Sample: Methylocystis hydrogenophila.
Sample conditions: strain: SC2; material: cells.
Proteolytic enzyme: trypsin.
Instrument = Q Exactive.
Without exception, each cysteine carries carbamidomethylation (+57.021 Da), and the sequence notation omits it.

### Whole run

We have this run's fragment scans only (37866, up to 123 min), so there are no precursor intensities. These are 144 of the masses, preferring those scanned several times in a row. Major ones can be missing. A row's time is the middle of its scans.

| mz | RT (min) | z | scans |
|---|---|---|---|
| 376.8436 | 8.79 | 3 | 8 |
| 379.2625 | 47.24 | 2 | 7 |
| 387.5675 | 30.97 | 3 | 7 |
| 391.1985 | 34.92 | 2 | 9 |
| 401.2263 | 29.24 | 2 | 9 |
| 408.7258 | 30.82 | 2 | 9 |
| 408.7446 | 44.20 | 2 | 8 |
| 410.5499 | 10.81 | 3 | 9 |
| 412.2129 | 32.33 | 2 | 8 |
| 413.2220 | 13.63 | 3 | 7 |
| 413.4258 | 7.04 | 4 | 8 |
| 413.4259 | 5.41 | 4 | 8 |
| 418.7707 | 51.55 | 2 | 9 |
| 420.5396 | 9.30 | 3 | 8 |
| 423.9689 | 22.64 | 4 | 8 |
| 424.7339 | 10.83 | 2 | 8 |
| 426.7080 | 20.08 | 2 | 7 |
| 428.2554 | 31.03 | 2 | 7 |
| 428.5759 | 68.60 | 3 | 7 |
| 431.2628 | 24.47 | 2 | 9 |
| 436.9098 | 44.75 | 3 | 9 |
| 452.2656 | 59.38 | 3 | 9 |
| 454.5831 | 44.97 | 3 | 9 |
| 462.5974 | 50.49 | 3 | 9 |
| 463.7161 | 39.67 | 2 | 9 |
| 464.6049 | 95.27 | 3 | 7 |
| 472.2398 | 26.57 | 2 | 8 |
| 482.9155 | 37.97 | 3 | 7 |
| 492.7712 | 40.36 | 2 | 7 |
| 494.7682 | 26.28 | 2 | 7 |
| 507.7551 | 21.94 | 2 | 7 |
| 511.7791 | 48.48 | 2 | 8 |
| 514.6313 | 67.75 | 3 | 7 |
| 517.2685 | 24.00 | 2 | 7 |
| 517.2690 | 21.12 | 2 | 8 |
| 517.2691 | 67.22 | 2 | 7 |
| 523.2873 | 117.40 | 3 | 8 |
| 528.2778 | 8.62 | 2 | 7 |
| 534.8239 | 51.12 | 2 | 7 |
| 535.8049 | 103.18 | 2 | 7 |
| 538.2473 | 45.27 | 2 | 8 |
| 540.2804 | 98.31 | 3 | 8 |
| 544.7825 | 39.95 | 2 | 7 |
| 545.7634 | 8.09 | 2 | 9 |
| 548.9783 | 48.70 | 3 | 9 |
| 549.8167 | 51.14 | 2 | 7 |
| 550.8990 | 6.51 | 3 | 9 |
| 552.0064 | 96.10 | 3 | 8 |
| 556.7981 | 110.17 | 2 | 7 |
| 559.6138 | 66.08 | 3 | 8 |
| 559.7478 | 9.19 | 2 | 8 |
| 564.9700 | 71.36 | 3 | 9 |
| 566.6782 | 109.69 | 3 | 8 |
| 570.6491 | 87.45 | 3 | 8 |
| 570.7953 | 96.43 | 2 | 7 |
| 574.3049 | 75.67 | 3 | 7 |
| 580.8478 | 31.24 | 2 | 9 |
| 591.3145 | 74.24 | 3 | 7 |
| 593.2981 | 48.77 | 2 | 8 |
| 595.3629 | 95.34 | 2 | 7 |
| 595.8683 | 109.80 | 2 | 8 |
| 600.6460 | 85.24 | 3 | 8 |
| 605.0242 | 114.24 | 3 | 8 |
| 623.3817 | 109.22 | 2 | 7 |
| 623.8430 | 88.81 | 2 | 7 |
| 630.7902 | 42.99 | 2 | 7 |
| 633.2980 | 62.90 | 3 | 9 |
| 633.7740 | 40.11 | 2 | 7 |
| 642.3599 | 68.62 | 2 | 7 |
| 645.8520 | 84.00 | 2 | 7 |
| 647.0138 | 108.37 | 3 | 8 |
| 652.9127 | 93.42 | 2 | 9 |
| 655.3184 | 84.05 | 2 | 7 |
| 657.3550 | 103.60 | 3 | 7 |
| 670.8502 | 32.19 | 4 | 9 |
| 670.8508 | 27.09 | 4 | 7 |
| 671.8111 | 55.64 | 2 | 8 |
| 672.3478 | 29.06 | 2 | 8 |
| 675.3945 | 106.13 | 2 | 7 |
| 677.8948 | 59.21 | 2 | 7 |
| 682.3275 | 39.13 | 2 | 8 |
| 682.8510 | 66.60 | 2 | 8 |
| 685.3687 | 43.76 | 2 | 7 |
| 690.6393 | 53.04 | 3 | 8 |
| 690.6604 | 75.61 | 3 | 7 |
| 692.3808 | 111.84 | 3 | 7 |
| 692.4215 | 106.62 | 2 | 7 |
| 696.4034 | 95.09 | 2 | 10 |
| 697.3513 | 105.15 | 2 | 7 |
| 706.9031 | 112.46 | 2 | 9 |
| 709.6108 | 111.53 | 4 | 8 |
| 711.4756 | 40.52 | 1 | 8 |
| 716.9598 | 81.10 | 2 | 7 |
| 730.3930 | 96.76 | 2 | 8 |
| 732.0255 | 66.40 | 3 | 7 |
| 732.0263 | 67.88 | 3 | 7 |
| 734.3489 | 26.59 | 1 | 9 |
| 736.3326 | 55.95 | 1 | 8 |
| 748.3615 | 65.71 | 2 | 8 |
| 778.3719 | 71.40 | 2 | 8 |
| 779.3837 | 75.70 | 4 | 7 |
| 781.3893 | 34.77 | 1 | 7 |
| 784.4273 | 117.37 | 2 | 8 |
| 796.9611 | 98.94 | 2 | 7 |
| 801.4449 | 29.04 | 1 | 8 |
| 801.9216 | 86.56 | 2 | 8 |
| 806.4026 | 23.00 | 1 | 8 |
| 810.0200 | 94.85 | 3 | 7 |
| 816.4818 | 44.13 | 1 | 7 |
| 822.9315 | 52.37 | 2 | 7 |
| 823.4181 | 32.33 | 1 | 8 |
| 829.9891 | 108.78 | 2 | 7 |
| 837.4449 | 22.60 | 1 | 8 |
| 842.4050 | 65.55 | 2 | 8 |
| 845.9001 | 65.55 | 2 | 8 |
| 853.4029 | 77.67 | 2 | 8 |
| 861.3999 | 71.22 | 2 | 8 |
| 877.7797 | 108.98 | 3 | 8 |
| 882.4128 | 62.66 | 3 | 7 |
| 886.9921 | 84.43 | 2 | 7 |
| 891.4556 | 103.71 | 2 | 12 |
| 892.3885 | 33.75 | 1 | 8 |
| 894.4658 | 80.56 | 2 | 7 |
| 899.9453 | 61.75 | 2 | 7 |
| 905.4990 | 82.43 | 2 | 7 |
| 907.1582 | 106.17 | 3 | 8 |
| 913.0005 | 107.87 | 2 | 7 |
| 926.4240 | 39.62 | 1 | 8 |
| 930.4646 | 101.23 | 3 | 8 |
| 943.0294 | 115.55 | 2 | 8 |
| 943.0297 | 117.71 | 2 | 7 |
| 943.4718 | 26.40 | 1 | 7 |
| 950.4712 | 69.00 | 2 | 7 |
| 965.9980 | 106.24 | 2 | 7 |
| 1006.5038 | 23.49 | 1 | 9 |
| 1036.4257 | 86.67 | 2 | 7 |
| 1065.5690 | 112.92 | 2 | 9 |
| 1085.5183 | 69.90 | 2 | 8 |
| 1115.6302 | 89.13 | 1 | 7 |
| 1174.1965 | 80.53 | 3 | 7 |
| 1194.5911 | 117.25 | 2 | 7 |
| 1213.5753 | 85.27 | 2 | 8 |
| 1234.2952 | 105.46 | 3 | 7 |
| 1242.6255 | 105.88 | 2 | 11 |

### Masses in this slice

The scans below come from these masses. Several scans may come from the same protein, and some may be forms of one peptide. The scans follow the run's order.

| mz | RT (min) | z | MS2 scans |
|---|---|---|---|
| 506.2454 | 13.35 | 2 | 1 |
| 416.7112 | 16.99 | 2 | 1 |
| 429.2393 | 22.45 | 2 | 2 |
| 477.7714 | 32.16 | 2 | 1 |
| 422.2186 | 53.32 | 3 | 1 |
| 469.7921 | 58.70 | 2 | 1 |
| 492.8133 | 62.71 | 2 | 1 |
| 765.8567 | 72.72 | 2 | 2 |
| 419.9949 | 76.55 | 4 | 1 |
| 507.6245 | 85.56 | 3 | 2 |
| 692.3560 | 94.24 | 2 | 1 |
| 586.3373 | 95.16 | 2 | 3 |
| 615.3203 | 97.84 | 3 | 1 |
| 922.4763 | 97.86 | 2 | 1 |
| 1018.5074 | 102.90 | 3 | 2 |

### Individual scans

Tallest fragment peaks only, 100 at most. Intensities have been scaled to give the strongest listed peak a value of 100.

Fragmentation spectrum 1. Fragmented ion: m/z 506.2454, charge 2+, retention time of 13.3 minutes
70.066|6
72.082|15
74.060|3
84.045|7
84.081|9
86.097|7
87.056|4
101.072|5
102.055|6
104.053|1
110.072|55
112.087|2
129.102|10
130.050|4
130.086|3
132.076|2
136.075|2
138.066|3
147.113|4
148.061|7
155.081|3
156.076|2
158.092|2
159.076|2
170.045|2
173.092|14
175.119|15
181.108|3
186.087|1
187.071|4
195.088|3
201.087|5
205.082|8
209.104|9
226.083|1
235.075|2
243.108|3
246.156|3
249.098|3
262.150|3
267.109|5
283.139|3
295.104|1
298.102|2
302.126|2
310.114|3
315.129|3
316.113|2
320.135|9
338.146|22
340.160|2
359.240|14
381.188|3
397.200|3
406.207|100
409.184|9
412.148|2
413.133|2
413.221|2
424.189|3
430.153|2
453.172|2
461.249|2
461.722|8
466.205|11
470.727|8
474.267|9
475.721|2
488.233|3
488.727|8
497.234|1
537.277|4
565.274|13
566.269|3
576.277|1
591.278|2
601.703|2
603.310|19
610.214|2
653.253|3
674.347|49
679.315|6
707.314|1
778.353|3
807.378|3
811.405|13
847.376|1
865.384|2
What it could be: {"AEHAEDLAR": "99%"}
Peak assignments:
E-H2O immonium 84.045
L/I immonium 86.097
E immonium 102.055
H immonium 110.072
R-NH3 immonium 112.087
y1-NH3 158.092
a2 173.092
y1 175.119
int. HA-CO 181.108
b2 201.087
int. HA 209.104
y2 246.156
int. EH-H2O 249.098
int. EH 267.109
int. AED-H2O 298.102
int. AED 316.113
b3-H2O 320.135
b3 338.146
y3 359.240
a4 381.188
y7-H2O++ 397.200
y7++ 406.207
b4 409.184
int. HAED 453.172
y8-H2O++ 461.722
y8++ 470.727
y4 474.267
y5 603.310
b6 653.253
y6 674.347
y7 811.405

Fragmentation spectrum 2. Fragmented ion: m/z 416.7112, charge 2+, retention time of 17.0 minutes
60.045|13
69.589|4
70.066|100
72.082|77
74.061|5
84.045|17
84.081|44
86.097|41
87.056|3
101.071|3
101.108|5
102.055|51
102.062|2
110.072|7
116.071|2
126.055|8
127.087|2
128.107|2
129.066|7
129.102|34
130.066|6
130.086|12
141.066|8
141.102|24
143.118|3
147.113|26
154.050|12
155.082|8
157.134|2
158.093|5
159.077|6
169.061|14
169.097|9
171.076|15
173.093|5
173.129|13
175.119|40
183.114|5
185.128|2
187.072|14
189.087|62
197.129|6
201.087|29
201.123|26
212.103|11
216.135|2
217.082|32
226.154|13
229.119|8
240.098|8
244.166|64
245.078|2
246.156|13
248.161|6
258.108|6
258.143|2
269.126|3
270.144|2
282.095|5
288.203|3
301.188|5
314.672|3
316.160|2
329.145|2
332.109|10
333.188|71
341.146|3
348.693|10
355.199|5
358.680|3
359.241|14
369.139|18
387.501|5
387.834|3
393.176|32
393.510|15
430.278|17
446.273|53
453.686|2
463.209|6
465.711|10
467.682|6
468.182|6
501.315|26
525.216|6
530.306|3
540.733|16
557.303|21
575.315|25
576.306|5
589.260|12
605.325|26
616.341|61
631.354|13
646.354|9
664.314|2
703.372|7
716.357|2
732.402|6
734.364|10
What it could be: {"EGAELSAR": "98%"}
Peak assignments:
S immonium 60.045
E-H2O immonium 84.045
L/I immonium 86.097
a1 102.055
y1-NH3 158.093
a2 159.077
b2-H2O 169.061
y1 175.119
b2 187.072
b3-H2O 240.098
y2 246.156
b3 258.108
y6-H2O++ 314.672
y3-NH3 316.160
y3 333.188
b4-H2O 369.139
y4 446.273
y5-H2O 557.303
y5 575.315
y6 646.354
y7 703.372

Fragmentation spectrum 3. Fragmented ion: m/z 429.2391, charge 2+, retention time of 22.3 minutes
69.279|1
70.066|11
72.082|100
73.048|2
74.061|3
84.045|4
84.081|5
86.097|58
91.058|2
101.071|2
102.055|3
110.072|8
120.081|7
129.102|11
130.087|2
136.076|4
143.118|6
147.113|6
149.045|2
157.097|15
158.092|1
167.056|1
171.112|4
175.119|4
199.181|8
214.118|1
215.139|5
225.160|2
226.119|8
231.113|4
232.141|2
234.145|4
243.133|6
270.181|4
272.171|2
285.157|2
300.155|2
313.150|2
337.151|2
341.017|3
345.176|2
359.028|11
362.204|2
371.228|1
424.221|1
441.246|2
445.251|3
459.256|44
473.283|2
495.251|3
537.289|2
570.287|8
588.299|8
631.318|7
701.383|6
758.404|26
What it could be: {"VGLEPQSK": "99%"}
Peak assignments:
P immonium 70.066
V immonium 72.082
E-H2O immonium 84.045
K-NH3 immonium 84.081
L/I immonium 86.097
Q immonium 101.071
E immonium 102.055
a2 129.102
y1-NH3 130.087
int. GL-CO 143.118
y1 147.113
b2 157.097
int. GL 171.112
int. LE-CO 215.139
int. PQ 226.119
y2 234.145
int. LE 243.133
b3 270.181
int. GLE 300.155
int. PQS 313.150
y3-NH3 345.176
y3 362.204
y4-H2O 441.246
y4 459.256
y5-H2O 570.287
y5 588.299
y6 701.383
y7 758.404

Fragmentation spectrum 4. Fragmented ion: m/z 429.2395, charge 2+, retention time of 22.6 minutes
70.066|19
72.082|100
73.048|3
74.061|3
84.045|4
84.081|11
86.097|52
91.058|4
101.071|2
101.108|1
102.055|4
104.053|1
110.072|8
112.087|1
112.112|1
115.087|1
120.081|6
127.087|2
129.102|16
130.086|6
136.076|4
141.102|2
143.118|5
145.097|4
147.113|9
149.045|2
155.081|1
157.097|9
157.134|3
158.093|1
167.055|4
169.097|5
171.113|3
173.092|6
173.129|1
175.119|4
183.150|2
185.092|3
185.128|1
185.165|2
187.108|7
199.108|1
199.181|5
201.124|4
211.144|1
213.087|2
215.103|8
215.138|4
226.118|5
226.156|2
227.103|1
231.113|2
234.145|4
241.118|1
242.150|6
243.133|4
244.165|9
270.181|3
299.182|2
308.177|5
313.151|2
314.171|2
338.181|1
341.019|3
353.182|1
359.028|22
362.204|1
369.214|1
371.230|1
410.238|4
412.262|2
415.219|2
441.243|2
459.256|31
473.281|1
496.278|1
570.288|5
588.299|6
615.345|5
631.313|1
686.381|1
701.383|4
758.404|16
Same precursor as scan 3 and at about the same time. Recurring here: that scan's b3, y1, y2, y3, y4, y5, y6 and y7.
What it could be: {"VGLEPQSK": "99%"}
Peak assignments:
P immonium 70.066
V immonium 72.082
E-H2O immonium 84.045
K-NH3 immonium 84.081
L/I immonium 86.097
Q immonium 101.071
K immonium 101.108
E immonium 102.055
a2 129.102
y1-NH3 130.086
int. GL-CO 143.118
y1 147.113
b2 157.097
int. GL 171.113
int. EP-CO 199.108
int. LE-CO 215.138
int. PQ 226.118
int. EP 227.103
y2 234.145
int. LE 243.133
b3 270.181
int. PQS 313.151
y3 362.204
y4-H2O 441.243
y4 459.256
b5 496.278
y5-H2O 570.288
y5 588.299
y6 701.383
y7 758.404

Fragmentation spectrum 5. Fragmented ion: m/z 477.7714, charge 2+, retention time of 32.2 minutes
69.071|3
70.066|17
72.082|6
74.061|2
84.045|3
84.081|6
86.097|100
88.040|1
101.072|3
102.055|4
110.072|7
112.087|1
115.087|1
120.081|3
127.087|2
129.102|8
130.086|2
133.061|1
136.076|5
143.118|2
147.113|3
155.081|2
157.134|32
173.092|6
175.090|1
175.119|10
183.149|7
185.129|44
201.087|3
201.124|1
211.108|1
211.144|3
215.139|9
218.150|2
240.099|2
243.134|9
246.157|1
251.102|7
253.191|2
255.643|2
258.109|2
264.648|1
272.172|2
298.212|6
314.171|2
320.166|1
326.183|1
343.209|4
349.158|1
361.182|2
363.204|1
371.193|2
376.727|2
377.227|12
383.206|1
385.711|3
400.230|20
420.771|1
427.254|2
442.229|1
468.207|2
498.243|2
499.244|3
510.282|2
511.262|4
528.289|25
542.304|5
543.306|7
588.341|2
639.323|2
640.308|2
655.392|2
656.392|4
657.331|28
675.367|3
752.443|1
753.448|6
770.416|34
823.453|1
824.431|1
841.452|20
What it could be: {"LALEQGPAR": "99%"}
Peak assignments:
P immonium 70.066
E-H2O immonium 84.045
L/I immonium 86.097
Q immonium 101.072
E immonium 102.055
R-NH3 immonium 112.087
int. GP-CO 127.087
int. GP 155.081
a2 157.134
y1 175.119
b2 185.129
int. LE-CO 215.139
int. EQ-H2O 240.099
int. LE 243.134
y2 246.157
int. EQ 258.109
y5++ 264.648
b3 298.212
int. ALE 314.171
y6-H2O++ 320.166
y3-NH3 326.183
y3 343.209
int. LEQ 371.193
y4-NH3 383.206
y7++ 385.711
y4 400.230
b4 427.254
int. ALEQ 442.229
y5-NH3 511.262
y5 528.289
y6-H2O 639.323
y6-NH3 640.308
y6 657.331
y7 770.416
y8-NH3 824.431
y8 841.452

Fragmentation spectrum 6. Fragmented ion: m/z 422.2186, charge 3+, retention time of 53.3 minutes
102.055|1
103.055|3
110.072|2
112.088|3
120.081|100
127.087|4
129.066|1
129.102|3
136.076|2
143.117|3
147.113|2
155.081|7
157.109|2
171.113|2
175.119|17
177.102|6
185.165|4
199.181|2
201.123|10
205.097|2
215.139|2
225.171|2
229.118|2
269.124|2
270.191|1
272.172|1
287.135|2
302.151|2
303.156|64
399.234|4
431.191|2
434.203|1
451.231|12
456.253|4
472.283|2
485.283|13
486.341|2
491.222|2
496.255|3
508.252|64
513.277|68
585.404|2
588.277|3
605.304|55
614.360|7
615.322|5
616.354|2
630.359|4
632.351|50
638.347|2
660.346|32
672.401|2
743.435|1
What it could be: {"R(+14.02)VEGGFPGFER": "65%", "RVE(+14.02)GGFPGFER": "25%"}
Same sequence; the site is what is uncertain.
Peak assignments (best match):
E immonium 102.055
R-NH3 immonium 112.088
F immonium 120.081
b2-NH3++ 127.087
int. PG 155.081
y1-H2O 157.109
y1 175.119
int. GF-CO 177.102
int. VE-CO 201.123
int. GF 205.097
int. VE 229.118
b2 270.191
y2-NH3 287.135
int. GFP 302.151
y5++ 303.156
b3 399.234
int. PGFE 431.191
y3-NH3 434.203
y3 451.231
b4 456.253
a5 485.283
y4-NH3 491.222
b5-NH3 496.255
y4 508.252
b5 513.277
y5-NH3 588.277
y5 605.304
a6 632.351
b6 660.346

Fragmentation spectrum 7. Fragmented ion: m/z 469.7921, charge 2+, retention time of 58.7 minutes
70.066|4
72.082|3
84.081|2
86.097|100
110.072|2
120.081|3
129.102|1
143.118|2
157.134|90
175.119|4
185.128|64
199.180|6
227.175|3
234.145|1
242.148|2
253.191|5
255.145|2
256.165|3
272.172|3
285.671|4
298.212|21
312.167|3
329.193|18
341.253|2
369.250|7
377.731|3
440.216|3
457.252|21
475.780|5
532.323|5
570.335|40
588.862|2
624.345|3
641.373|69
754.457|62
What it could be: {"ALLALQGPR": "99%"}
Peak assignments:
P immonium 70.066
L/I immonium 86.097
a2 157.134
y1 175.119
b2 185.128
int. LL-CO 199.180
int. LL 227.175
int. LQ 242.148
y2-NH3 255.145
y2 272.172
y5++ 285.671
b3 298.212
y3-NH3 312.167
y3 329.193
a4 341.253
b4 369.250
y7++ 377.731
y4 457.252
y5 570.335
y6-NH3 624.345
y6 641.373
y7 754.457

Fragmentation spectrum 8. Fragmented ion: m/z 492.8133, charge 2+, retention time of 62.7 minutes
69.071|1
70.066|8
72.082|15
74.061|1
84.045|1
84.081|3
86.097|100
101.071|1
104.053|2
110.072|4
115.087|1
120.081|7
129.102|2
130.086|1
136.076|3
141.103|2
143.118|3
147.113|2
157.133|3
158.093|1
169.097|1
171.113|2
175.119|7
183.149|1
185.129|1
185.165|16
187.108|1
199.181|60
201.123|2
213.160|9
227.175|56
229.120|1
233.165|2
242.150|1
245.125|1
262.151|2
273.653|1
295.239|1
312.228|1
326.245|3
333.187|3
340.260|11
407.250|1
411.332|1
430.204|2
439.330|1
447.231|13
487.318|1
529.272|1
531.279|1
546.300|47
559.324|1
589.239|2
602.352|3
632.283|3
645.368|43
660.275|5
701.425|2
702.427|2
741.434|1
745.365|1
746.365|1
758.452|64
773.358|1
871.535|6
What it could be: {"LLLVVNASR": "99%"}
Peak assignments:
V immonium 72.082
L/I immonium 86.097
y1-NH3 158.093
y1 175.119
int. LV-CO 185.165
a2 199.181
int. LV 213.160
b2 227.175
y2-NH3 245.125
y2 262.151
y5++ 273.653
int. LVV 312.228
int. LLV 326.245
y3 333.187
b3 340.260
a4 411.332
y4-NH3 430.204
b4 439.330
y4 447.231
y5-NH3 529.272
y5 546.300
y6 645.368
y7 758.452
y8 871.535

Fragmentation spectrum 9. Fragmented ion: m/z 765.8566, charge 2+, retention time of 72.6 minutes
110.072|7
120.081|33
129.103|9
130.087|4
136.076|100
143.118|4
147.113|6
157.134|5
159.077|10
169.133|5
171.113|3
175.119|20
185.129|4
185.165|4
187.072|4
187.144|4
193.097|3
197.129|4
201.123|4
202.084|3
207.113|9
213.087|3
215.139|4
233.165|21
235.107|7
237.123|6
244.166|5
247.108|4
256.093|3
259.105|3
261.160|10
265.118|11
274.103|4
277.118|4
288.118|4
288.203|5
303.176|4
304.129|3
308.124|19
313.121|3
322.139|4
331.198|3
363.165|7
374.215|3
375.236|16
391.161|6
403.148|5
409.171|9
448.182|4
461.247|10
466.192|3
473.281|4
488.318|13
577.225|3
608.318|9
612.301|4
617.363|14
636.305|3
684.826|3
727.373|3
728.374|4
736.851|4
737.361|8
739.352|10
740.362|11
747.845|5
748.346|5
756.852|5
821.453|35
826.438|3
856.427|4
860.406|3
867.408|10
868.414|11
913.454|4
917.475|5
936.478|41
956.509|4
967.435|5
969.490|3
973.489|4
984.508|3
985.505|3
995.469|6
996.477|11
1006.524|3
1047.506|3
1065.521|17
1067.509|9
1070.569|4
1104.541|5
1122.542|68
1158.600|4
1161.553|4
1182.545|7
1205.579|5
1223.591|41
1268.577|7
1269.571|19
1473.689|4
What it could be: {"SGYTGEDGFELSLR": "85%", "SGYTGEDGFEISLR": "15%"}
These differ only by I and L, which have the same mass.
Peak assignments (best match):
F immonium 120.081
Y immonium 136.076
int. TG 159.077
y1 175.119
int. GE 187.072
int. LS 201.123
int. YT-CO 237.123
int. YT-H2O 247.108
int. YT 265.118
int. FE 277.118
int. TGE 288.118
y2 288.203
int. GYT-H2O 304.129
b3 308.124
int. GYT 322.139
y3 375.236
b4-H2O 391.161
int. TGED 403.148
b4 409.171
b5-H2O 448.182
b5 466.192
y4 488.318
b6-H2O 577.225
y11++ 612.301
y5 617.363
y12-H2O++ 684.826
parent-H2O++ 756.852
y7 821.453
y8 936.478
y9-H2O 1047.506
y9 1065.521
y10-H2O 1104.541
y10 1122.542
y11-H2O 1205.579
y11 1223.591

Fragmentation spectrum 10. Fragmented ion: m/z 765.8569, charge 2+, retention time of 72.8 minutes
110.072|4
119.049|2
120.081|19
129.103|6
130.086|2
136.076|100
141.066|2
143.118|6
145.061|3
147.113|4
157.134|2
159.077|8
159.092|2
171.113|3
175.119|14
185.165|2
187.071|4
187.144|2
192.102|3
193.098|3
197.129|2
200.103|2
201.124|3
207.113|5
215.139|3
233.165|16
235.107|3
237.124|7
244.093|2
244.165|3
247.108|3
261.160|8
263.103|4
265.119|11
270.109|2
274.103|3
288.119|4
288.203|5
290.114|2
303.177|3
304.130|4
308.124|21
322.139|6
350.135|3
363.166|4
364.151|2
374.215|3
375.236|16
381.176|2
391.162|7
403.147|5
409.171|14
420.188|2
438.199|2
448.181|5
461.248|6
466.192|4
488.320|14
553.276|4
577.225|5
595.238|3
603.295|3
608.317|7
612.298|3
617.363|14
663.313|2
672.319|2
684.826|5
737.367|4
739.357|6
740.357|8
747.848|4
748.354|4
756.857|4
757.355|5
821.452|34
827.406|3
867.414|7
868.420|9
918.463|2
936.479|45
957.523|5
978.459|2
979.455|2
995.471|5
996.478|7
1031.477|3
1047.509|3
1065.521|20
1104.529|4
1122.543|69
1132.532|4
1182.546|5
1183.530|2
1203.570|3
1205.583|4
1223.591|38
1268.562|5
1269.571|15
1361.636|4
The same precursor as scan 9 and at about the same time. Recurring here: that scan's y4, y5, y7, y8, y9, y10, y11 and y11++.
What it could be: {"SGYTGEDGFELSLR": "85%", "SGYTGEDGFEISLR": "15%"}
These differ only by I and L, which have the same mass.
Peak assignments (best match):
F immonium 120.081
Y immonium 136.076
int. TG-H2O 141.066
b2 145.061
int. TG 159.077
y1 175.119
int. GE 187.071
int. LS 201.124
int. YT-CO 237.124
int. YT-H2O 247.108
int. YT 265.119
int. TGE-H2O 270.109
int. TGE 288.119
y2 288.203
b3-H2O 290.114
int. GYT-H2O 304.130
b3 308.124
int. GYT 322.139
y3 375.236
a4 381.176
b4-H2O 391.162
int. TGED 403.147
b4 409.171
a5 438.199
b5-H2O 448.181
b5 466.192
y4 488.320
b6-H2O 577.225
b6 595.238
y11-H2O++ 603.295
y11++ 612.298
y5 617.363
y12-H2O++ 684.826
parent-H2O++ 756.857
parent-H2O++ iso1 757.355
y7 821.452
y8-H2O 918.463
y8 936.479
y9-H2O 1047.509
y9 1065.521
y10-H2O 1104.529
y10 1122.543
y11-H2O 1205.583
y11 1223.591

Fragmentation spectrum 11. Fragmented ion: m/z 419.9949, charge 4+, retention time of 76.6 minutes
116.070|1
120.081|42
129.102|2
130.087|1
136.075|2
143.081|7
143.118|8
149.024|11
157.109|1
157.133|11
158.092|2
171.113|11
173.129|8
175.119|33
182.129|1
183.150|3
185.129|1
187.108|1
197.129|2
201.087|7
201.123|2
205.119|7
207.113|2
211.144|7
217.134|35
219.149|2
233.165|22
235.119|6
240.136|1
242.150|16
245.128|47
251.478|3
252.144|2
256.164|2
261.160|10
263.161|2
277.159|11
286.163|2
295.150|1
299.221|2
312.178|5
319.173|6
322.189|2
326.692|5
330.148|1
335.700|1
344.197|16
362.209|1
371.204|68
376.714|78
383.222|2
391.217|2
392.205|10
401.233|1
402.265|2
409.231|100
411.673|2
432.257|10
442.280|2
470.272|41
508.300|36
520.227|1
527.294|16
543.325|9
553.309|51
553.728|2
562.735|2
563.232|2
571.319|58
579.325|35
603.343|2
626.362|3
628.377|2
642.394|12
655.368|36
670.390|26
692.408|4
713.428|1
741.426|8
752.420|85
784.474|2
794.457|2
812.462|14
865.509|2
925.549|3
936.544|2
What it could be: {"RVDVTVAALPFVPHR": "99%"}
Peak assignments:
b2-NH3++ 120.081
int. AA 143.081
int. VA-CO 143.118
y1-H2O 157.109
int. AL-CO 157.133
y1-NH3 158.092
int. VA 171.113
int. VT-CO 173.129
y1 175.119
int. LP-CO 183.150
int. AL 185.129
int. VP 197.129
int. VT 201.123
y3++ 205.119
int. LP 211.144
int. PF-CO 217.134
int. PH 235.119
int. VAA 242.150
int. PF 245.128
y6+++ 251.478
int. AAL 256.164
b5-H2O++ 277.159
b5++ 286.163
y2-NH3 295.150
y2 312.178
b6-H2O++ 326.692
b6++ 335.700
int. PFV 344.197
b7-H2O++ 362.209
b3 371.204
y6++ 376.714
y3-H2O 391.217
y3-NH3 392.205
y3 409.231
a4 442.280
b4 470.272
y4 508.300
a5 543.325
b5-H2O 553.309
b5 571.319
b12-NH3++ 626.362
a6 642.394
y5 655.368
b6 670.390
a7 713.428
b7 741.426
y6 752.420
b8-H2O 794.457
b8 812.462
y7 865.509
b9 925.549
y8 936.544

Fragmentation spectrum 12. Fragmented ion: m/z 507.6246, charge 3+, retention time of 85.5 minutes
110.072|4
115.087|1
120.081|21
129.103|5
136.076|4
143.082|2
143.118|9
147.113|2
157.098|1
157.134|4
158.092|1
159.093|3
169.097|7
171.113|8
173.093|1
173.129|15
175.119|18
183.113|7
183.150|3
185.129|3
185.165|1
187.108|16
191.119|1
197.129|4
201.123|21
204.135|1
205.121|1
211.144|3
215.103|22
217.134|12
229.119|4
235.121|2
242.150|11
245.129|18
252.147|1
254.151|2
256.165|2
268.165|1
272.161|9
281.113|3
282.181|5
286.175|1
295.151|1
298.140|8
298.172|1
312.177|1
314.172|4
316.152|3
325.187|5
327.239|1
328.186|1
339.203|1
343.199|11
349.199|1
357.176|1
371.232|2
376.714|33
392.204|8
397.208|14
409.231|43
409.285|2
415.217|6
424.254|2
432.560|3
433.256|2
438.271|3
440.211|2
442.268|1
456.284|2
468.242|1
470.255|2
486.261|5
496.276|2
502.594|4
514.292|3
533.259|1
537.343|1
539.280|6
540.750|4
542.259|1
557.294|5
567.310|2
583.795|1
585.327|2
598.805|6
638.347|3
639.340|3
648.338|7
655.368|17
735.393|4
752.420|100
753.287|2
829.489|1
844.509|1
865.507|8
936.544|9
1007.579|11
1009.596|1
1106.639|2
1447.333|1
Against scan 11, the neutral mass is about 156.10 Da lighter. Shared peaks include that scan's y2, y3, y3++, y5, y6, y6++, y7 and y8. Moved by the same mass: scan 11's b3 to 215.103 (b2 here), b4 to 314.172 (b3 here), b5 to 415.217 (b4 here), b6 to 514.292 (b5 here), b7 to 585.327 (b6 here).
What it could be: {"VDVTVAALPFVPHR": "99%"}
Peak assignments:
H immonium 110.072
int. AA-CO 115.087
F immonium 120.081
int. AA 143.082
int. AL-CO 157.134
y1-NH3 158.092
int. VT-CO 173.129
y1 175.119
int. VT-H2O 183.113
int. LP-CO 183.150
int. AL 185.129
a2 187.108
int. VP 197.129
int. VT 201.123
y3++ 205.121
int. LP 211.144
b2 215.103
int. PF-CO 217.134
int. PH 235.121
int. VAA 242.150
int. PF 245.129
int. AAL 256.165
int. ALP 282.181
a3 286.175
y2-NH3 295.151
int. DVT-H2O 298.140
y2 312.177
b3 314.172
int. DVT 316.152
y5++ 328.186
int. VTVA 371.232
y6++ 376.714
y3-NH3 392.204
b4-H2O 397.208
y3 409.231
b4 415.217
y7++ 433.256
b5-H2O 496.276
b5 514.292
b6-H2O 567.310
b6 585.327
b7-H2O 638.347
y5 655.368
y6-NH3 735.393
y6 752.420
y7 865.507
y8 936.544
y9 1007.579
y10 1106.639
Probable second peptide in the scan: GLTALELLGK (2+), giving y1 147.113, b2 171.113, y2 204.135, b3 272.161, b4 343.199, b5 456.284, y8 844.509

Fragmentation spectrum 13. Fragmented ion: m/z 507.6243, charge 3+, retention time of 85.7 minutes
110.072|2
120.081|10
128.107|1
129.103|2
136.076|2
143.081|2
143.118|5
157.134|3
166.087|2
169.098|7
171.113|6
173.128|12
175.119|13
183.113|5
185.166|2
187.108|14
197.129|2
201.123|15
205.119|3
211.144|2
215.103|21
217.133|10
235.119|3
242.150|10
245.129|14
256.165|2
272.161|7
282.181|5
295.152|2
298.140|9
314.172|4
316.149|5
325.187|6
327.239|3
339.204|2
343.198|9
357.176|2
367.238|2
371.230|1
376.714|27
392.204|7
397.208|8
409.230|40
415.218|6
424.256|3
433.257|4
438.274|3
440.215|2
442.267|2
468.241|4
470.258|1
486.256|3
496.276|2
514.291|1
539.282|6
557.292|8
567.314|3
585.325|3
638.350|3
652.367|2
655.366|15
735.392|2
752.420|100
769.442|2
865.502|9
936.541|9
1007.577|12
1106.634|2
Same precursor as scan 12 and at about the same time. Shared peaks include that scan's y3++, y5, y6, y6++, y7, y7++, y8 and y9.
What it could be: {"VDVTVAALPFVPHR": "99%"}
Peak assignments:
H immonium 110.072
F immonium 120.081
int. AA 143.081
int. VA-CO 143.118
int. VA 171.113
int. VT-CO 173.128
y1 175.119
int. VT-H2O 183.113
a2 187.108
int. VP 197.129
int. VT 201.123
y3++ 205.119
int. LP 211.144
b2 215.103
int. PF-CO 217.133
int. PH 235.119
int. VAA 242.150
int. PF 245.129
int. AAL 256.165
int. TVA 272.161
int. ALP 282.181
y2-NH3 295.152
int. DVT-H2O 298.140
b3 314.172
int. DVT 316.149
int. TVAA 343.198
int. VTVA 371.230
y6++ 376.714
y3-NH3 392.204
b4-H2O 397.208
y3 409.230
b4 415.218
y7++ 433.257
b5-H2O 496.276
b5 514.291
b6-H2O 567.314
b6 585.325
b7-H2O 638.350
y5 655.366
y6-NH3 735.392
y6 752.420
b8 769.442
y7 865.502
y8 936.541
y9 1007.577

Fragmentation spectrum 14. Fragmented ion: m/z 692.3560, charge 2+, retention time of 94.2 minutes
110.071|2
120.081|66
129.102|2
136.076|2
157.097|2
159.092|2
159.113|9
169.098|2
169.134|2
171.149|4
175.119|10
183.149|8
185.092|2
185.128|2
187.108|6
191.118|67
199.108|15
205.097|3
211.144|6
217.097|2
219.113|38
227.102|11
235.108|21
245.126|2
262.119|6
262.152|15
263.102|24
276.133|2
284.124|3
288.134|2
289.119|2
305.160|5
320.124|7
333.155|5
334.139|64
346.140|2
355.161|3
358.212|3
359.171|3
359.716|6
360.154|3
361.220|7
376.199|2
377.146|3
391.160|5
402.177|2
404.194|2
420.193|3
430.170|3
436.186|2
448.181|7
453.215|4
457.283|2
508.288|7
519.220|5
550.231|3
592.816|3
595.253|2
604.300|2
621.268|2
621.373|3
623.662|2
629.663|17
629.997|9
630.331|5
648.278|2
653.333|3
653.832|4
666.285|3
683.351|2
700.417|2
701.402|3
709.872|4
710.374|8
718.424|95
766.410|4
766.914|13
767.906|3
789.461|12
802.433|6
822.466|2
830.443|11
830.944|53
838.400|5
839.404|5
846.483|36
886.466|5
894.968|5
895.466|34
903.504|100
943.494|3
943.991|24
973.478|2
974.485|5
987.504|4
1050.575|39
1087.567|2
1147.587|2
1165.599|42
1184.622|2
What it could be: {"AFDFGGAPLFVSR": "99%"}
Peak assignments:
F immonium 120.081
int. VS-CO 159.113
int. AP 169.098
y1 175.119
int. PL-CO 183.149
int. VS 187.108
a2 191.118
int. FG 205.097
int. PL 211.144
b2 219.113
int. FD-CO 235.108
y2-NH3 245.126
int. FGG 262.119
y2 262.152
int. FD 263.102
int. DFG 320.124
int. FGGA 333.155
b3 334.139
int. PLF 358.212
y6++ 359.716
y3 361.220
int. DFGG 377.146
int. PLFV 457.283
y4 508.288
b6 595.253
y5 621.373
b7-H2O 648.278
b7 666.285
parent-H2O++ 683.351
y6-H2O 700.417
y6-NH3 701.402
y6 718.424
y7 789.461
y8 846.483
y9 903.504
y10 1050.575
y11-H2O 1147.587
y11 1165.599

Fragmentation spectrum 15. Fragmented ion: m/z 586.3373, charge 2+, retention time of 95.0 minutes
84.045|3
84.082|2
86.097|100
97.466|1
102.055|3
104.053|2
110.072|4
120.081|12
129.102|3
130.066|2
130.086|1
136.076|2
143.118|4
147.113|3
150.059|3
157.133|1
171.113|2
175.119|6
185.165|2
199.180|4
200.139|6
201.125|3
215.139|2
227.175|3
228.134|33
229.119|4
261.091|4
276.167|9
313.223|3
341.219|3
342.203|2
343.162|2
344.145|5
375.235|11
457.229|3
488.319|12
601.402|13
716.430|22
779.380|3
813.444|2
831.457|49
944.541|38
What it could be: {"GGILDDLLVTR": "99%"}
Peak assignments:
L/I immonium 86.097
int. GI-CO 143.118
int. GI 171.113
y1 175.119
int. IL-CO 199.180
a3 200.139
int. VT 201.125
int. IL 227.175
b3 228.134
int. LD 229.119
y2 276.167
a4 313.223
b4 341.219
int. ILD 342.203
int. LDD 344.145
y3 375.235
int. ILDD 457.229
y4 488.319
y5 601.402
y6 716.430
y7-H2O 813.444
y7 831.457
y8 944.541

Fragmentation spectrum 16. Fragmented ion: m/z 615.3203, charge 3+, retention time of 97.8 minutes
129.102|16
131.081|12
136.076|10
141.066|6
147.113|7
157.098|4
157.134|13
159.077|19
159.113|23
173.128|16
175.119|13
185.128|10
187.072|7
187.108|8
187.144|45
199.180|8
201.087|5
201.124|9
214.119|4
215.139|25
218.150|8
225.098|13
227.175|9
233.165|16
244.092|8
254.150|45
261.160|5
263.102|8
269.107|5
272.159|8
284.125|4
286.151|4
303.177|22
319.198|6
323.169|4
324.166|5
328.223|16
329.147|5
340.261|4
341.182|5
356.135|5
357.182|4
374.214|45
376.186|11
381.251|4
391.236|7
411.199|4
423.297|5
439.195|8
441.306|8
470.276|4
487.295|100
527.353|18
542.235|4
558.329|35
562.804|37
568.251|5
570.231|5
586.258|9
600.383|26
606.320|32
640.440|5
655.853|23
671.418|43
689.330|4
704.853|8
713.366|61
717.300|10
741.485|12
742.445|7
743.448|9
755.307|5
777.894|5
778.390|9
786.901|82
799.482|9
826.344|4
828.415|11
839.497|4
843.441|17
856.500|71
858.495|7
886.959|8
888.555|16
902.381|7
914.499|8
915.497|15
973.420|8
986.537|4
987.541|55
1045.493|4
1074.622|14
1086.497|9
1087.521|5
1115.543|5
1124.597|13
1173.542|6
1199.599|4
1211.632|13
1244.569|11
What it could be: {"ASLFDVSHMGQAILAGAR": "99%"}
Peak assignments:
a2 131.081
b2-H2O 141.066
int. AI-CO 157.134
b2 159.077
int. VS-CO 159.113
int. SL-CO 173.128
y1 175.119
int. AI 185.128
int. VS 187.108
int. IL-CO 199.180
int. SL 201.124
int. SH 225.098
int. IL 227.175
int. LF-CO 233.165
b3-H2O 254.150
int. LF 261.160
int. FD 263.102
int. HM 269.107
b3 272.159
y3-NH3 286.151
y3 303.177
int. VSH 324.166
int. SHM 356.135
y4 374.214
int. LFD 376.186
int. DVSH 439.195
y5-NH3 470.276
y5 487.295
y11++ 562.804
y6 600.383
y12++ 606.320
y13++ 655.853
y7 671.418
y14-NH3++ 704.853
y14++ 713.366
y15-H2O++ 777.894
y15-NH3++ 778.390
y15++ 786.901
y8 799.482
y16++ 843.441
y9 856.500
y17++ 886.959
y10 987.541
y11 1124.597
b11 1173.542
y12 1211.632
b12 1244.569
Probable second peptide in the scan: TILLLAETAGDAIAPATAK (3+), giving y1 147.113, b2 215.139, y2 218.150, y3 319.198, b3 328.223, b4 441.306, y6 558.329, y8 742.445, y10 914.499

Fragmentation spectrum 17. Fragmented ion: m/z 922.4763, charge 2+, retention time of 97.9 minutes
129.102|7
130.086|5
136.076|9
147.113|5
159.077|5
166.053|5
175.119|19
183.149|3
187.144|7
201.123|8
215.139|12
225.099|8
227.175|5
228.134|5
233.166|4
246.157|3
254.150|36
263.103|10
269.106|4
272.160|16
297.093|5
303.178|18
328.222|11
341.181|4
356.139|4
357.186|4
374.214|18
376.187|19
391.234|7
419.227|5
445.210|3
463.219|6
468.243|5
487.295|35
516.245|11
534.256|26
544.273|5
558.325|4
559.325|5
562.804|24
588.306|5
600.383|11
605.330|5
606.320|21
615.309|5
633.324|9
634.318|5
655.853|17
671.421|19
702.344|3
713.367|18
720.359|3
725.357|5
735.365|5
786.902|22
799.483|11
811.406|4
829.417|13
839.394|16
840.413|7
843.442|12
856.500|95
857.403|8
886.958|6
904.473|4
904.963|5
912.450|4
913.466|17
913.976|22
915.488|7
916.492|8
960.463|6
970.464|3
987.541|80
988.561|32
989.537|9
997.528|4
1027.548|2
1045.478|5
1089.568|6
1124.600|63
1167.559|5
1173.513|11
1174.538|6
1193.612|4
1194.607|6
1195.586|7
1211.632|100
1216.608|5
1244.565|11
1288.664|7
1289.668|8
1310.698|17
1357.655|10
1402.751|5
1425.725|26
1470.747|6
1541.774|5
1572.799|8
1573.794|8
The same neutral mass as scan 16, in a different charge state and at about the same time. Recurring here: that scan's y11++, y12, y12++, y13++, y14++, y15++, y16++ and y17++.
What it could be: {"ASLFDVSHMGQAILAGAR": "99%"}
Peak assignments:
b2 159.077
y1 175.119
int. SL 201.123
int. SH 225.099
int. IL 227.175
y2 246.157
b3-H2O 254.150
int. FD 263.103
int. HM 269.106
b3 272.160
y3 303.178
int. SHM 356.139
y4-NH3 357.186
y4 374.214
int. LFD 376.187
a4 391.234
b4 419.227
int. SLFD 463.219
y5 487.295
b5-H2O 516.245
b5 534.256
y11++ 562.804
y6 600.383
a6 605.330
y12++ 606.320
b6-H2O 615.309
b6 633.324
y13++ 655.853
y7 671.421
b7-H2O 702.344
y14++ 713.367
b7 720.359
y15++ 786.902
y8 799.483
y16++ 843.442
y9 856.500
y17++ 886.958
parent-H2O++ 913.466
parent-H2O++ iso1 913.976
y10 987.541
b10 1045.478
y11 1124.600
y12-H2O 1193.612
y12-NH3 1194.607
y12 1211.632
b12 1244.565
y13 1310.698
b13 1357.655
y14 1425.725
b14 1470.747
b15 1541.774
y15 1572.799
y15 iso1 1573.794

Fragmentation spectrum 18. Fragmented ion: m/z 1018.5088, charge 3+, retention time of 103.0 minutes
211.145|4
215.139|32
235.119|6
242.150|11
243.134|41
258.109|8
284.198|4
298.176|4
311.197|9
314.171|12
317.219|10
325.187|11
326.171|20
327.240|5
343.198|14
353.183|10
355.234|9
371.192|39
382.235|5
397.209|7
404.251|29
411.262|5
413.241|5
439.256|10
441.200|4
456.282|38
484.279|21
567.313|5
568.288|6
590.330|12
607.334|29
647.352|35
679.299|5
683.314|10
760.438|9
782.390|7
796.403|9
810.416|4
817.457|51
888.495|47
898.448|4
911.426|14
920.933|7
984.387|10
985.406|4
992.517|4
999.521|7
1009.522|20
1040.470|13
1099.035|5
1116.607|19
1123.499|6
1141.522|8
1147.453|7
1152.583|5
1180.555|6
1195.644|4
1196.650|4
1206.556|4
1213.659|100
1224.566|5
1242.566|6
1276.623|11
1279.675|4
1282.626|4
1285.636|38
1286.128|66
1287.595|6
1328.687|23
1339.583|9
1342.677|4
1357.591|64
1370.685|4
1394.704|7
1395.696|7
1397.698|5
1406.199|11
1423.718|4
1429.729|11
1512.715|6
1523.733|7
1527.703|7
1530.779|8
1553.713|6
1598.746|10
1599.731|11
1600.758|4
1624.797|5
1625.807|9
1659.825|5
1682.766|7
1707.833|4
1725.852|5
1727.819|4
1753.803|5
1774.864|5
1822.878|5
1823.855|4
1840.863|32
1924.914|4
What it could be: {"LEAGLPLYGHDLDETTDPVEAGLGWSIGK": "99%"}
Peak assignments:
int. LP 211.145
a2 215.139
int. AGL 242.150
b2 243.134
int. EAG 258.109
b3 314.171
y3 317.219
int. PVE 326.171
a4 343.198
b4-H2O 353.183
b4 371.192
int. PVEA 397.209
y4 404.251
int. DPVE 441.200
a5 456.282
b5 484.279
int. PVEAGL 567.313
int. PLYGH 568.288
y5 590.330
y12++ 607.334
y6 647.352
int. PLYGHD 683.314
y7 760.438
y8 817.457
y9 888.495
b17++ 920.933
y10-H2O 999.521
y21++ 1099.035
y11 1116.607
y22++ 1180.555
y12-H2O 1195.644
y12-NH3 1196.650
y12 1213.659
y24-H2O++ 1276.623
b12 1279.675
y24++ 1285.636
y24++ iso1 1286.128
y13 1328.687
y26++ 1370.685
b13 1394.704
b13 iso1 1395.696
y27-NH3++ 1397.698
y27++ 1406.199
y14 1429.729
b14 1523.733
y15 1530.779
b15 1624.797
b15 iso1 1625.807
y16 1659.825
b16-H2O 1707.833
b16 1725.852
y17 1774.864
b17 1840.863

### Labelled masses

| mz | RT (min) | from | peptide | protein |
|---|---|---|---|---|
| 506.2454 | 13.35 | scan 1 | AEHAEDLAR | gcvT |
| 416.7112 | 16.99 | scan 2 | EGAELSAR | gcvT |
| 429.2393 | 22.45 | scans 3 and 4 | VGLEPQSK | gcvT |
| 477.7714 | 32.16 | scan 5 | LALEQGPAR | gcvT |
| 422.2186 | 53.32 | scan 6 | R(+14.02)VEGGFPGFER (site uncertain) | gcvT |
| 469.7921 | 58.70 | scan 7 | ALLALQGPR | gcvT |
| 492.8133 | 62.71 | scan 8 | LLLVVNASR | gcvT |
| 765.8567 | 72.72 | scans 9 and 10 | SGYTGEDGFELSLR | gcvT |
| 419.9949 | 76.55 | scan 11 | RVDVTVAALPFVPHR | gcvT |
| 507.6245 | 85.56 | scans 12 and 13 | VDVTVAALPFVPHR | gcvT |
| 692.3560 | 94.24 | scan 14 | AFDFGGAPLFVSR | gcvT |
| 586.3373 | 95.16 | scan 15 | GGILDDLLVTR | gcvT |
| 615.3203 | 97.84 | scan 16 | ASLFDVSHMGQAILAGAR | gcvT |
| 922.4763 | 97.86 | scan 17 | ASLFDVSHMGQAILAGAR | gcvT |
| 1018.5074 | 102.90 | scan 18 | LEAGLPLYGHDLDETTDPVEAGLGWSIGK | gcvT |

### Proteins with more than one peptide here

- Scans 1, 2, 3, 4, 5, 6, 7, 8, 9, 10, 11, 12, 13, 14, 15, 16, 17 and 18: 14 peptides of aminomethyltransferase (gcvT, A0A3G8M857, Methylocystis rosea). These scans cover residues 58-75, 106-116, 124-132, 155-163, 185-220, 241-269, 272-282, 285-293, 296-303, 308-315 and 360-374 of its 385 residues.